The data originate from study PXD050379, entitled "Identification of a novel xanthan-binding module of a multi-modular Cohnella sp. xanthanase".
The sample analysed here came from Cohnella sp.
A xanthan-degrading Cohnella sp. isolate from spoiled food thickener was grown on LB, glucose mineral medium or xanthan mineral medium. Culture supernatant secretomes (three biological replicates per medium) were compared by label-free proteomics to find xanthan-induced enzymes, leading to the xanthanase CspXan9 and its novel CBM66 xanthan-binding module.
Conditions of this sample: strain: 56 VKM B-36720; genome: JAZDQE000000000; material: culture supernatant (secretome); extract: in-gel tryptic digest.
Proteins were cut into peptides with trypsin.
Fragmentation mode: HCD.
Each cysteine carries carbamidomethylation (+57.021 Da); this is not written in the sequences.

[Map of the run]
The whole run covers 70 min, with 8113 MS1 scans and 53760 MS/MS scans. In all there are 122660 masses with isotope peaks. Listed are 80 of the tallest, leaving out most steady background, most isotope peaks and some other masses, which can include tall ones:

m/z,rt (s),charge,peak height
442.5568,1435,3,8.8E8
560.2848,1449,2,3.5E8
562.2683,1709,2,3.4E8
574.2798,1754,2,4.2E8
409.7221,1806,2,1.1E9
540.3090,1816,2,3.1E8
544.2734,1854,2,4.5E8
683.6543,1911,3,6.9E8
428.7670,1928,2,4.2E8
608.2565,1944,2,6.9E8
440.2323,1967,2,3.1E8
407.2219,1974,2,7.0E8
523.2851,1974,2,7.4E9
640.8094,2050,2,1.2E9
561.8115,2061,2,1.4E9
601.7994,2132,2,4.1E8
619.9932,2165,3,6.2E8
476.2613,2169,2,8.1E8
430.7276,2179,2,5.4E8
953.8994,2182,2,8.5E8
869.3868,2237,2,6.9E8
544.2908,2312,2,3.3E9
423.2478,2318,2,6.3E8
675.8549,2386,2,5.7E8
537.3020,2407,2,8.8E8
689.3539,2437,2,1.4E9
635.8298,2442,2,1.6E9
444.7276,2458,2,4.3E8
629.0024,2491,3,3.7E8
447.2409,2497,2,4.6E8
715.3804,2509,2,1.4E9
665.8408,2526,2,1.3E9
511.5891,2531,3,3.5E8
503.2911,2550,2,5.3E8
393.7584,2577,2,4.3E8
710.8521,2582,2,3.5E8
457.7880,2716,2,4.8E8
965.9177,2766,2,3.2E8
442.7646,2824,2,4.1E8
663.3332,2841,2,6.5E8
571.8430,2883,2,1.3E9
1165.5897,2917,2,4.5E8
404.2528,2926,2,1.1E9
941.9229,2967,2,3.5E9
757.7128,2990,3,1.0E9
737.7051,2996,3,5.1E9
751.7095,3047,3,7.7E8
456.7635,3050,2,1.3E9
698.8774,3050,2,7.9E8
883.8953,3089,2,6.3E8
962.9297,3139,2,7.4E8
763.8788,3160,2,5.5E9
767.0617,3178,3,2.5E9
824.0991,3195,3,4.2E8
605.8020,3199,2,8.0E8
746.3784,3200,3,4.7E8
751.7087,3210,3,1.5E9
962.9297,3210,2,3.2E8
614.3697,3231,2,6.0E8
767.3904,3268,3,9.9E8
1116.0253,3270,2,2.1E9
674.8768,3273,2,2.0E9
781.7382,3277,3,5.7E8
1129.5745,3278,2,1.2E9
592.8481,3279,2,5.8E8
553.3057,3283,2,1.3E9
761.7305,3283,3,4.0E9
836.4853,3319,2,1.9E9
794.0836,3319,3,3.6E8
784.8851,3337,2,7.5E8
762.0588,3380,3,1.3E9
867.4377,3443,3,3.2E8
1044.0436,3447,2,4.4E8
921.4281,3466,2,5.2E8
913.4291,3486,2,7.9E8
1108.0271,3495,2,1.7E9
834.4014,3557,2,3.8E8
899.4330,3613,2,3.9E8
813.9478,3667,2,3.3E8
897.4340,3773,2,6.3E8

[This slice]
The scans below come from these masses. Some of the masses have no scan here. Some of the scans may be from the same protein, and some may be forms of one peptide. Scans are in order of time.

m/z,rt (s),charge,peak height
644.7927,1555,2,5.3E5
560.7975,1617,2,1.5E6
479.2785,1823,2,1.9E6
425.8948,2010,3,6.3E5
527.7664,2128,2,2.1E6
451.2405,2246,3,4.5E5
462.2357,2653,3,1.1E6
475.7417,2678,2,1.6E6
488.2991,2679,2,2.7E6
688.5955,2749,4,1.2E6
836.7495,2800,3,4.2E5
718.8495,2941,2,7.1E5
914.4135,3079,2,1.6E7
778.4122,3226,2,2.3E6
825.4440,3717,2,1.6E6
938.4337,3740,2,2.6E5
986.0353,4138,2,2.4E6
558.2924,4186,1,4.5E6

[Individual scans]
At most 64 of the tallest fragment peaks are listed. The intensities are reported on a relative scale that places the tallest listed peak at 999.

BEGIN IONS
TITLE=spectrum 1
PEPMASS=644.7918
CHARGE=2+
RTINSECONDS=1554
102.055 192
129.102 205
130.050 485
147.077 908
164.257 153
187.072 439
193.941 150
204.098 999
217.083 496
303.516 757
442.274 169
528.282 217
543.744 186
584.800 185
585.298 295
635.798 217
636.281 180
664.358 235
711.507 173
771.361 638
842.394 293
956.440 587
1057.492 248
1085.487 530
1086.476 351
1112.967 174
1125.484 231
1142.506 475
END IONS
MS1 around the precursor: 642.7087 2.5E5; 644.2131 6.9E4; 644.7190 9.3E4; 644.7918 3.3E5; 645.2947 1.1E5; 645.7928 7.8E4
Top candidate: REELGGEANEGQ
Estimated confidence: 99%
Assigned peaks: {"102.055": "imm. E", "130.050": "y1-NH3", "147.077": "y1", "187.072": "y2-NH3", "204.098": "y2", "528.282": "b4", "585.298": "b5", "636.281": "prec-NH3 2+", "771.361": "b7", "842.394": "b8", "956.440": "b9", "1057.492": "a10", "1085.487": "b10", "1125.484": "b11-NH3", "1142.506": "b11"}

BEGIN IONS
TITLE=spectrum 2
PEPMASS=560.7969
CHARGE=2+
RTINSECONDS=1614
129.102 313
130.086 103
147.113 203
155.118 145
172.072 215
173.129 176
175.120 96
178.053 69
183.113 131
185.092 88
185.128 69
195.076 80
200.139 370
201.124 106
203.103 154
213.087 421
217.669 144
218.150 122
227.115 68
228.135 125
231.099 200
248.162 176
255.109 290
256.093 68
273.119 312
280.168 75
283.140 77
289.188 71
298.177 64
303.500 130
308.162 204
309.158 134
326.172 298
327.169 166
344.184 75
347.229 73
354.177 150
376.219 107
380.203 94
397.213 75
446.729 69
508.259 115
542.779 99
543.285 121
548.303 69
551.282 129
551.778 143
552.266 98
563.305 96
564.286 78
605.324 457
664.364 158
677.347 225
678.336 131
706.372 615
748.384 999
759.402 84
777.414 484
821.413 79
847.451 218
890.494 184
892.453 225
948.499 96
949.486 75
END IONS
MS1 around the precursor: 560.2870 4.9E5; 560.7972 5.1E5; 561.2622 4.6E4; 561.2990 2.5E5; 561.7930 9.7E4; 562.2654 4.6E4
Top candidate: ETIATGTASAAK
Estimated confidence: 99%
Assigned peaks: {"129.102": "y1-H2O", "130.086": "y1-NH3", "147.113": "y1", "200.139": "y2-H2O", "201.124": "y2-NH3", "203.103": "a2", "213.087": "b2-H2O", "218.150": "y2", "231.099": "b2", "289.188": "y3", "326.172": "b3-H2O", "344.184": "b3", "376.219": "y4", "380.203": "y9-H2O 2+", "397.213": "b4-H2O", "548.303": "y6", "605.324": "y7", "706.372": "y8", "759.402": "y9-H2O", "777.414": "y9", "890.494": "y10"}

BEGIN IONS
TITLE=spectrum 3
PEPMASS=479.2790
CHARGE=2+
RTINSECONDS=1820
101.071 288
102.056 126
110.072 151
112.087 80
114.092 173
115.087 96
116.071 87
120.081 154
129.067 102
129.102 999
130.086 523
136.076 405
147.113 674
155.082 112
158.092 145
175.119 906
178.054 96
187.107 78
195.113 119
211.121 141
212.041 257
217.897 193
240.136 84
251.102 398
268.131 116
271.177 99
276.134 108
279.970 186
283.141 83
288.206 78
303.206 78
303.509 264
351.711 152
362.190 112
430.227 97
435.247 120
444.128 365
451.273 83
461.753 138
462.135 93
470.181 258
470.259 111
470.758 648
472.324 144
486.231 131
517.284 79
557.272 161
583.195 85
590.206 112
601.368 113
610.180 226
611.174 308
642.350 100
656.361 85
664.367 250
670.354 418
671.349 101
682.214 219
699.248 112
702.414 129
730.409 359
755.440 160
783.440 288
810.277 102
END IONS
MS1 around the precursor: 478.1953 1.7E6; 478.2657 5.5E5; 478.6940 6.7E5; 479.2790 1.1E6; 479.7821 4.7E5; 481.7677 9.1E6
Top candidate: AREEALLR
Estimated confidence: 95%
Assigned peaks: {"102.056": "imm. E", "112.087": "imm. R-NH3", "158.092": "y1-NH3", "175.119": "y1", "211.121": "b2-NH3", "271.177": "y2-NH3", "288.206": "y2", "435.247": "y7-NH3 2+", "470.758": "prec-NH3 2+", "472.324": "y4", "486.231": "b4", "557.272": "b5", "601.368": "y5", "670.354": "b6", "730.409": "y6", "755.440": "a7", "783.440": "b7"}

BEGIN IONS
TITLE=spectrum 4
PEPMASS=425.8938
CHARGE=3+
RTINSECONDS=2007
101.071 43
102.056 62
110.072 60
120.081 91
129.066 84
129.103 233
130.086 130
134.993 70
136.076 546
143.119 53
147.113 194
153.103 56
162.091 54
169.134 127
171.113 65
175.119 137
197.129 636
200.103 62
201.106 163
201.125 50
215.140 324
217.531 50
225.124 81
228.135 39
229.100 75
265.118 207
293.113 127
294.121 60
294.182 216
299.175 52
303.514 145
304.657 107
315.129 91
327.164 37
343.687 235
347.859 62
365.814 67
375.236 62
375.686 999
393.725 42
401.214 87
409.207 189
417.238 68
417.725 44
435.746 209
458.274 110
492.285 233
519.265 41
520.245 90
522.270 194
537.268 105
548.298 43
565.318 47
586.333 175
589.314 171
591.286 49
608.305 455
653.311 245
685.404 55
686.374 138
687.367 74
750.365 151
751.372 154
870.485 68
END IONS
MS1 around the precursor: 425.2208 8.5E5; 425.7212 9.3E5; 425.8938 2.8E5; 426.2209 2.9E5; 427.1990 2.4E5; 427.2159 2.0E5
Top candidate: no reliable match

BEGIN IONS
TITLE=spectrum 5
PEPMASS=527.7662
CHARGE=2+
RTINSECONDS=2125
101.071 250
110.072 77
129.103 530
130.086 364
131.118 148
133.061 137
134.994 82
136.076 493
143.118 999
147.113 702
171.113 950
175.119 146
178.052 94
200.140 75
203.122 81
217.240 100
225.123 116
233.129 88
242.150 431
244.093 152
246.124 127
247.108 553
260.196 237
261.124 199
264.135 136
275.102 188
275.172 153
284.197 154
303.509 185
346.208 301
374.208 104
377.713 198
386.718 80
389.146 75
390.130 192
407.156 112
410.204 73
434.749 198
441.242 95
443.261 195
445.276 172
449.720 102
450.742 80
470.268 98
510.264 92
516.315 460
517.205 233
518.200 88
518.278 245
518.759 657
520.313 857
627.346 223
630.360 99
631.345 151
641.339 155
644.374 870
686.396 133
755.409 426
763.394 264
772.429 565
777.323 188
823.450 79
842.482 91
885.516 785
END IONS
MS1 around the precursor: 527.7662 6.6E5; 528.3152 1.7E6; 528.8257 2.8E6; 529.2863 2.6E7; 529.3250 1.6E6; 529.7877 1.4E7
Top candidate: QYDQPYIK
Estimated confidence: 99%
Assigned peaks: {"101.071": "a1", "129.103": "y1-H2O", "130.086": "y1-NH3", "136.076": "imm. Y", "147.113": "y1", "260.196": "y2", "264.135": "a2", "275.102": "b2-NH3", "374.208": "int. PYI", "389.146": "b3-H2O", "390.130": "b3-NH3", "407.156": "b3", "517.205": "b4-H2O", "518.759": "prec-H2O 2+", "520.313": "y4", "631.345": "y5-NH3", "763.394": "y6", "777.323": "b6-H2O"}

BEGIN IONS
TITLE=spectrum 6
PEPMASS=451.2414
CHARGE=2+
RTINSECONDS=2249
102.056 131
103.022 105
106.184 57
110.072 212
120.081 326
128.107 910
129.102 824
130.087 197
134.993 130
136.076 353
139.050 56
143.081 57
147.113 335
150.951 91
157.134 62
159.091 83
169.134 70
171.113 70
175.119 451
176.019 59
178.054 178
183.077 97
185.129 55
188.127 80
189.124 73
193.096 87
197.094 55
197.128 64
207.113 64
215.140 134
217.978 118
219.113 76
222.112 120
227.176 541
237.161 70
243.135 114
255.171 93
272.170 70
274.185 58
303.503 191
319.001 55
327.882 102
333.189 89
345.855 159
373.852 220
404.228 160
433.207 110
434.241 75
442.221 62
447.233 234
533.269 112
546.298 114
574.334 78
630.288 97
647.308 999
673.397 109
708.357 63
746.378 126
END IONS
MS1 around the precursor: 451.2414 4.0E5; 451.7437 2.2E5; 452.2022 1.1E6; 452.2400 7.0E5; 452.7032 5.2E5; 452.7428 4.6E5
Top candidate: no confident match

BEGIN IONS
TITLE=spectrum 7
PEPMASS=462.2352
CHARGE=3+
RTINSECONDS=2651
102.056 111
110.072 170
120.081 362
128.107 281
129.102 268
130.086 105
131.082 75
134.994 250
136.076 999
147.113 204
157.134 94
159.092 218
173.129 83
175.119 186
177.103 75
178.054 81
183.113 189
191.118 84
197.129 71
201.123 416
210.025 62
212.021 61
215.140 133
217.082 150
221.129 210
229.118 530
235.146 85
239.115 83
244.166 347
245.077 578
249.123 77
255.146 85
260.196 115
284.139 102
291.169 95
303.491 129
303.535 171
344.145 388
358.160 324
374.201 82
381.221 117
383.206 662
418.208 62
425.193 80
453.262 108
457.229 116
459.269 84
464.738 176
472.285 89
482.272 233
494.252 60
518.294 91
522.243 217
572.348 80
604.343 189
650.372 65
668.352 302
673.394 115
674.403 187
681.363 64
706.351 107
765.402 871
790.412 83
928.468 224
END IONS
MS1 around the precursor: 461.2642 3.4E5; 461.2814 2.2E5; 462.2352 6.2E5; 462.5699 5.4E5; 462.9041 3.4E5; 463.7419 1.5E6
Top candidate: LDEVYPWTHPK
Estimated confidence: 99%
Assigned peaks: {"102.056": "imm. E", "110.072": "imm. H", "129.102": "y1-H2O", "130.086": "y1-NH3", "136.076": "imm. Y", "147.113": "y1", "159.092": "imm. W", "191.118": "y3 2+", "201.123": "a2", "217.082": "int. DE-CO", "229.118": "b2", "239.115": "int. TH", "244.166": "y2", "245.077": "int. DE", "284.139": "int. PW", "344.145": "int. DEV", "358.160": "b3", "374.201": "y6-H2O 2+", "381.221": "y3", "383.206": "y6 2+", "425.193": "int. WTH", "457.229": "b4", "464.738": "y7 2+", "482.272": "y4", "522.243": "int. PWTH", "668.352": "y5", "765.402": "y6", "928.468": "y7"}

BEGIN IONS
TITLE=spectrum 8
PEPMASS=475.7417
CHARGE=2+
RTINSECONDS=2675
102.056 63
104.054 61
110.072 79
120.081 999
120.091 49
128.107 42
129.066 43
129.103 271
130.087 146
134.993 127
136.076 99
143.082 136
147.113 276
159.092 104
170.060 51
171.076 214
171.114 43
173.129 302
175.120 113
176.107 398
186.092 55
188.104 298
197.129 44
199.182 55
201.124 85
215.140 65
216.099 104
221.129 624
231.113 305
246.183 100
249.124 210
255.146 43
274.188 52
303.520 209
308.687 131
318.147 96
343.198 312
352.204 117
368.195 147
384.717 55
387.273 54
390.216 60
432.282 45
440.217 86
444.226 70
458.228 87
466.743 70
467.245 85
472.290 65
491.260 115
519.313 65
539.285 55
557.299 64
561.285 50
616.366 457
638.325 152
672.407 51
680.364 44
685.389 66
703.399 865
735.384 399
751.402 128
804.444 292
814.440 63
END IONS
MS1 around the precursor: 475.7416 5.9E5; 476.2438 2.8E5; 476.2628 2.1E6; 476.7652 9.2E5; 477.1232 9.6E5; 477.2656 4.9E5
Top candidate: NTPFTGWK
Estimated confidence: 80%
Assigned peaks: {"120.081": "imm. F", "129.103": "y1-H2O", "130.087": "y1-NH3", "147.113": "y1", "159.092": "imm. W", "188.104": "a2", "216.099": "b2", "368.195": "y6 2+", "390.216": "y3", "466.743": "prec-H2O 2+", "491.260": "y4", "638.325": "y5", "735.384": "y6"}

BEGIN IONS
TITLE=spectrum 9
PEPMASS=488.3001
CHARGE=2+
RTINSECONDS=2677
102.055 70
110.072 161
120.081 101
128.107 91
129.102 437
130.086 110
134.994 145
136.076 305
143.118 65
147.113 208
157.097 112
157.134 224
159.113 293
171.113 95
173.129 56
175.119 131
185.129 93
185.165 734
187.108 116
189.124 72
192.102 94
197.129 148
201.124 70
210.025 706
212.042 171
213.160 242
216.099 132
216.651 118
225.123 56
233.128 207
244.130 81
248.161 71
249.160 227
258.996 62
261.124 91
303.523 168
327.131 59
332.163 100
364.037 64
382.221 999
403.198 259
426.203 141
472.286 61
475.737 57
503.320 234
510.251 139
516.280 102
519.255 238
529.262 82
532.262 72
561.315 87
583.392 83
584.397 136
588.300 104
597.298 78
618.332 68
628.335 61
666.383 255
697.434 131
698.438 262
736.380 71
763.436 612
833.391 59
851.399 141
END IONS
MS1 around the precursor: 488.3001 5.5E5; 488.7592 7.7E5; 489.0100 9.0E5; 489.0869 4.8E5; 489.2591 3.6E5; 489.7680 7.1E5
Top candidate: VLPYAAITK
Estimated confidence: 99%
Assigned peaks: {"129.102": "y1-H2O", "130.086": "y1-NH3", "136.076": "imm. Y", "147.113": "y1", "185.165": "a2", "213.160": "b2", "248.161": "y2", "332.163": "int. PYA", "382.221": "y7 2+", "403.198": "int. PYAA", "503.320": "y5", "516.280": "int. PYAAI", "666.383": "y6", "763.436": "y7"}

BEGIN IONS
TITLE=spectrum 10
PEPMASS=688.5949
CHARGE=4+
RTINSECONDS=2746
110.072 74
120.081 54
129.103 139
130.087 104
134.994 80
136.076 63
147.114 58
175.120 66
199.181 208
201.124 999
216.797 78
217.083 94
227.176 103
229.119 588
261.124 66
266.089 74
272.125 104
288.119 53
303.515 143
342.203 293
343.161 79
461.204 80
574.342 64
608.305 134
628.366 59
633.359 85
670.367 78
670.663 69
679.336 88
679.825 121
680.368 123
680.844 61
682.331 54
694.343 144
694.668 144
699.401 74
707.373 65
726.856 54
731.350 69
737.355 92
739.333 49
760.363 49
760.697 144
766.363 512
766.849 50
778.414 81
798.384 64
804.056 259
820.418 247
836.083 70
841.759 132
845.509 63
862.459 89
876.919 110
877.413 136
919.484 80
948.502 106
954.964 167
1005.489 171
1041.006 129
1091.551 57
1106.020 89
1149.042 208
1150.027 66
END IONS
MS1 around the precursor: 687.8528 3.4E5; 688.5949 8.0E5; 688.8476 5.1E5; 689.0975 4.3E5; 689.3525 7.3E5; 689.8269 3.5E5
Top candidate: DILLSEATGVHYHVCHVSTEQSIR
Estimated confidence: 99%
Assigned peaks: {"110.072": "imm. H", "136.076": "imm. Y", "175.120": "y1", "199.181": "int. IL-CO", "201.124": "a2", "217.083": "int. SE", "227.176": "int. IL", "229.119": "b2", "288.119": "int. SEA", "342.203": "b3", "670.663": "y17 3+", "694.343": "y18 3+", "726.856": "y12 2+", "737.355": "y19 3+", "766.363": "y20 3+", "804.056": "y21 3+", "820.418": "y7", "841.759": "y22 3+", "876.919": "y14 2+", "877.413": "y14 2+ isotope", "919.484": "y8", "954.964": "y16 2+", "1005.489": "y17 2+", "1041.006": "y18 2+", "1149.042": "y20 2+"}

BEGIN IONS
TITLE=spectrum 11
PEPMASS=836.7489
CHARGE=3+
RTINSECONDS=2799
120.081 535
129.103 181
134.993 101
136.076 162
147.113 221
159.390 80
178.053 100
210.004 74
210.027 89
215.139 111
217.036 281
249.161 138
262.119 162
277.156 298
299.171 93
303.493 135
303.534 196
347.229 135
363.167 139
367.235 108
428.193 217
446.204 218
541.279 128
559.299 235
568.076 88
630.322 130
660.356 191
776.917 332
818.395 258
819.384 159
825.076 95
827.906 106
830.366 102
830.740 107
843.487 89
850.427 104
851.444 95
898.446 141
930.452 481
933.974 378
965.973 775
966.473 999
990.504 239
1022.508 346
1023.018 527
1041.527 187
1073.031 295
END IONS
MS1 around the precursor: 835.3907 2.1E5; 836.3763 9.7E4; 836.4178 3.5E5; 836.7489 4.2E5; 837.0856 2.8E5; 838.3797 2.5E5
Top candidate: GGFTTIACM(+15.99)PNTRPVIDTPDTVK as its M+1 isotope
Estimated confidence: 99%
Assigned peaks: {"120.081": "imm. F", "129.103": "y1-H2O", "147.113": "y1", "215.139": "int. TI", "262.119": "b3", "347.229": "y3", "363.167": "b4", "446.204": "b5-H2O", "630.322": "b7-H2O", "660.356": "y6", "776.917": "y14 2+", "830.740": "prec-NH3 3+", "930.452": "y16 2+", "933.974": "y17-CH4SO 2+", "965.973": "y17 2+", "966.473": "y17 2+ isotope", "1022.508": "y18 2+", "1023.018": "y18 2+ isotope", "1073.031": "y19 2+"}

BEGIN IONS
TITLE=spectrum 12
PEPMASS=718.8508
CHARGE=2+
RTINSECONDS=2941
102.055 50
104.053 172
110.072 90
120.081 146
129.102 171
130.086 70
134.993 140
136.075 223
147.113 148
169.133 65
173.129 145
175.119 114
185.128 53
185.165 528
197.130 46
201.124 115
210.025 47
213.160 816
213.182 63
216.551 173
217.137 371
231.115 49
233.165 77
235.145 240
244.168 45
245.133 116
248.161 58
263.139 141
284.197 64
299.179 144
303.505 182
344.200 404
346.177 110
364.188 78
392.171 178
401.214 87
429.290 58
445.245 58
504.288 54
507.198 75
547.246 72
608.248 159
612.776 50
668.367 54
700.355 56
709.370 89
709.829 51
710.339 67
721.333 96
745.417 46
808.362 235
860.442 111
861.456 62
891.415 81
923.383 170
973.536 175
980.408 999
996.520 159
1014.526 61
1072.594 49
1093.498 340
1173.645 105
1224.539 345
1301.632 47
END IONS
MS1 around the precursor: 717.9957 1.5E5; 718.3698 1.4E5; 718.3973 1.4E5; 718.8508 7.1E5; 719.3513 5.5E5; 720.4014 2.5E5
Top candidate: LVMIGDSITDCGR
Estimated confidence: 99%
Assigned peaks: {"104.053": "imm. M", "173.129": "int. SI-CO", "175.119": "y1", "185.165": "a2", "201.124": "int. SI", "213.160": "b2", "217.137": "int. MI-CO", "231.115": "int. VM", "245.133": "int. MI", "344.200": "b3", "392.171": "y3", "507.198": "y4", "547.246": "y10 2+", "608.248": "y5", "612.776": "y11 2+", "710.339": "prec-NH3 2+", "721.333": "y6", "808.362": "y7", "923.383": "y8", "980.408": "y9", "1093.498": "y10", "1224.539": "y11"}

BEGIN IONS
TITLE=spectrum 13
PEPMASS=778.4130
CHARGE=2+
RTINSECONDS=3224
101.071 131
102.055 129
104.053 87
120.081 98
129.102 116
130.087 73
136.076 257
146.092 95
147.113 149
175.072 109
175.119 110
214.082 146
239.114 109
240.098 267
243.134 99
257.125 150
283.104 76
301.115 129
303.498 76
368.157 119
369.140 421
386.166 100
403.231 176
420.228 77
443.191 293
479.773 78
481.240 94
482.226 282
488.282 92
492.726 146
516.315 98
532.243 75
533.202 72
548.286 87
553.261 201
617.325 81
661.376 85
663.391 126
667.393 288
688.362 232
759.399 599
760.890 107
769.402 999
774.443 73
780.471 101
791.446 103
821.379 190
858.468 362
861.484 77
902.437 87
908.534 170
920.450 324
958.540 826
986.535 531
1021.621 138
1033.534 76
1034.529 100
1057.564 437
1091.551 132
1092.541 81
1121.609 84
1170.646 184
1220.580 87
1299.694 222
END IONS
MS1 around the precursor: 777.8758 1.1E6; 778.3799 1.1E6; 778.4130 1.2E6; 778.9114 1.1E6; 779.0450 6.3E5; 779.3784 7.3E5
Top candidate: QQELAQVAAEALER
Estimated confidence: 99%
Assigned peaks: {"101.071": "a1", "102.055": "imm. E", "175.119": "y1", "239.114": "b2-H2O", "240.098": "b2-NH3", "243.134": "int. EL", "257.125": "b2", "368.157": "b3-H2O", "369.140": "b3-NH3", "386.166": "b3", "481.240": "b4-H2O", "482.226": "b4-NH3", "488.282": "y4", "553.261": "b5-NH3", "617.325": "y5", "688.362": "y6", "759.399": "y7", "769.402": "prec-H2O 2+", "858.468": "y8", "986.535": "y9", "1057.564": "y10", "1170.646": "y11", "1299.694": "y12"}

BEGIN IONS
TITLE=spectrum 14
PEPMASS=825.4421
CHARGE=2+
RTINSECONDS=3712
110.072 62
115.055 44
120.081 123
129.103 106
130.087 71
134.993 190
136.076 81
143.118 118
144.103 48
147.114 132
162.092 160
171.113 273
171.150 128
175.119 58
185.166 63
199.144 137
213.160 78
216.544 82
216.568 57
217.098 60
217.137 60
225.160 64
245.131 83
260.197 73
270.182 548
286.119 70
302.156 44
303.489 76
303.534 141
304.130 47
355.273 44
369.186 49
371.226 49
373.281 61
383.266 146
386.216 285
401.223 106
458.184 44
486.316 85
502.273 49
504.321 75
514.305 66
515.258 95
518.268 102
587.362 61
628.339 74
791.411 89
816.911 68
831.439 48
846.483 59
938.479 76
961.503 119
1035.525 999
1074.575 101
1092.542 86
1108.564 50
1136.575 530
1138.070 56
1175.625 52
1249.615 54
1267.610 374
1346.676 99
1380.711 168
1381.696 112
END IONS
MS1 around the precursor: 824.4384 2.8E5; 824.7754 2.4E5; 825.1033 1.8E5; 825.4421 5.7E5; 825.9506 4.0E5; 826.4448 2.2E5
Top candidate: GIVLMTPFYLEPNR
Estimated confidence: 99%
Assigned peaks: {"120.081": "imm. F", "136.076": "imm. Y", "143.118": "a2", "171.113": "b2", "175.119": "y1", "185.166": "int. IV-CO", "213.160": "int. IV", "217.137": "int. LM-CO", "245.131": "int. LM", "270.182": "b3", "355.273": "a4", "369.186": "y3-NH3", "383.266": "b4", "386.216": "y3", "514.305": "b5", "515.258": "y4", "518.268": "y8 2+", "628.339": "y5", "791.411": "y6", "938.479": "y7", "1035.525": "y8", "1136.575": "y9", "1249.615": "y10-H2O", "1267.610": "y10", "1380.711": "y11"}

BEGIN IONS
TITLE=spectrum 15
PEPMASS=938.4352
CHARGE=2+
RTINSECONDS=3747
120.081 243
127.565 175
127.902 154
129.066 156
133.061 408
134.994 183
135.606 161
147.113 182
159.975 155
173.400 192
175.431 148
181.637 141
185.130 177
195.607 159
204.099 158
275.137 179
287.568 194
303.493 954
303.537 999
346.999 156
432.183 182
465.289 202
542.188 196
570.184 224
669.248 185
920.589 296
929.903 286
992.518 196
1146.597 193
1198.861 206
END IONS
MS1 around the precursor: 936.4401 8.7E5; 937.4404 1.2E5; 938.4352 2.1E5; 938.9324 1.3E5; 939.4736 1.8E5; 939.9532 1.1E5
Top candidate: unknown

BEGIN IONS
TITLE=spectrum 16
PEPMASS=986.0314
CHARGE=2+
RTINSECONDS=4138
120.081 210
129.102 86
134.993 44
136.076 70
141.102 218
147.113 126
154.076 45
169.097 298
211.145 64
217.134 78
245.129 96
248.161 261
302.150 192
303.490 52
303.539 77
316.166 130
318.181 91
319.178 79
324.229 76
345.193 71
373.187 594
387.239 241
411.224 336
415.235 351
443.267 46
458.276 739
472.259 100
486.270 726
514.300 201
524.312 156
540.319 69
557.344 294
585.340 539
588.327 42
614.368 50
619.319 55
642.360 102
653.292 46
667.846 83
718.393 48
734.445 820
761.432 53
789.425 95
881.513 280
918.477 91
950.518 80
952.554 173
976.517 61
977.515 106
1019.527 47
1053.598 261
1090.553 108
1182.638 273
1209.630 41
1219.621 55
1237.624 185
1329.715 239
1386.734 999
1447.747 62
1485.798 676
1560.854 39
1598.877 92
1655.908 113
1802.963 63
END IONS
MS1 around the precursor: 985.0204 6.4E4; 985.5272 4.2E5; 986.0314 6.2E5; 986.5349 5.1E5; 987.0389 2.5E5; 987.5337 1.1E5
Top candidate: APFGIVGFETAFPLLYTK
Estimated confidence: 90%
Assigned peaks: {"120.081": "imm. F", "129.102": "y1-H2O", "136.076": "imm. Y", "141.102": "a2", "147.113": "y1", "169.097": "b2", "211.145": "int. PL", "217.134": "int. PF-CO", "245.129": "int. PF", "248.161": "y2", "302.150": "int. PFG", "316.166": "b3", "318.181": "int. FGI", "324.229": "int. PLL", "345.193": "a4", "373.187": "b4", "411.224": "y3", "415.235": "int. PFGI", "458.276": "a5", "486.270": "b5", "514.300": "int. PFGIV", "524.312": "y4", "557.344": "a6", "585.340": "b6", "614.368": "a7", "642.360": "b7", "734.445": "y6", "761.432": "a8", "789.425": "b8", "881.513": "y7", "918.477": "b9", "950.518": "y17 2+", "952.554": "y8", "977.515": "prec-NH3 2+", "1019.527": "b10", "1053.598": "y9", "1090.553": "b11", "1182.638": "y10", "1209.630": "a12", "1219.621": "b12-H2O", "1237.624": "b12", "1329.715": "y11", "1386.734": "y12", "1447.747": "b14", "1485.798": "y13", "1560.854": "b15", "1598.877": "y14", "1655.908": "y15", "1802.963": "y16"}

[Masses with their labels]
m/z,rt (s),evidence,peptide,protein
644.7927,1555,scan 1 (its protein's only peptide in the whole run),REELGGEANEGQ,rplP (rests on one peptide)
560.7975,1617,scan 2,ETIATGTASAAK,pyrC
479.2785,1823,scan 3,AREEALLR,LysM peptidoglycan-binding domain-containing protein (A0ABT6TG90)
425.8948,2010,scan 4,no label,-
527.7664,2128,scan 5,QYDQPYIK,SGNH/GDSL hydrolase family protein (A0ABT6TI22)
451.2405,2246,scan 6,no label,-
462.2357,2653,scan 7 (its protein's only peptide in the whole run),LDEVYPWTHPK,Secondary thiamine-phosphate synthase enzyme YjbQ (A0ABT6TK67) (rests on one peptide)
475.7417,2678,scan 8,NTPFTGWK (uncertain),"pyrC, if the peptide is right"
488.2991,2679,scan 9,VLPYAAITK,pyrC
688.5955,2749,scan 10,DILLSEATGVHYHVCHVSTEQSIR,pyrC
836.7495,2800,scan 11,GGFTTIACM(+15.99)PNTRPVIDTPDTVK as its M+1 isotope,pyrC
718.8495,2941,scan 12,LVMIGDSITDCGR,SGNH/GDSL hydrolase family protein (A0ABT6TI22)
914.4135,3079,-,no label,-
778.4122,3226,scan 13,QQELAQVAAEALER,LysM peptidoglycan-binding domain-containing protein (A0ABT6TG90)
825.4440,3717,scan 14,GIVLMTPFYLEPNR,SGNH/GDSL hydrolase family protein (A0ABT6TI22)
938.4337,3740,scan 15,no label,-
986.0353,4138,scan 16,APFGIVGFETAFPLLYTK,pyrC
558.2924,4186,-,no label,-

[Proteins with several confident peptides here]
- Scans 2, 9, 10, 11 and 16: 5 peptides of Dihydroorotase (pyrC, A0ABT6TI69, Cohnella hashimotonis). These scans cover residues 76-110, 124-132, 221-244 and 326-343 of its 439 residues. Scan 8 may belong here too.
- Scans 3 and 13: 2 peptides of LysM peptidoglycan-binding domain-containing protein (KB449_07735, A0ABT6TG90, Cohnella hashimotonis). These scans cover residues 276-297 of its 558 residues.
- Scans 5, 12 and 14: 3 peptides of SGNH/GDSL hydrolase family protein (KB449_15995, A0ABT6TI22, Cohnella hashimotonis). These scans cover residues 9-21, 97-104 and 130-143 of its 222 residues.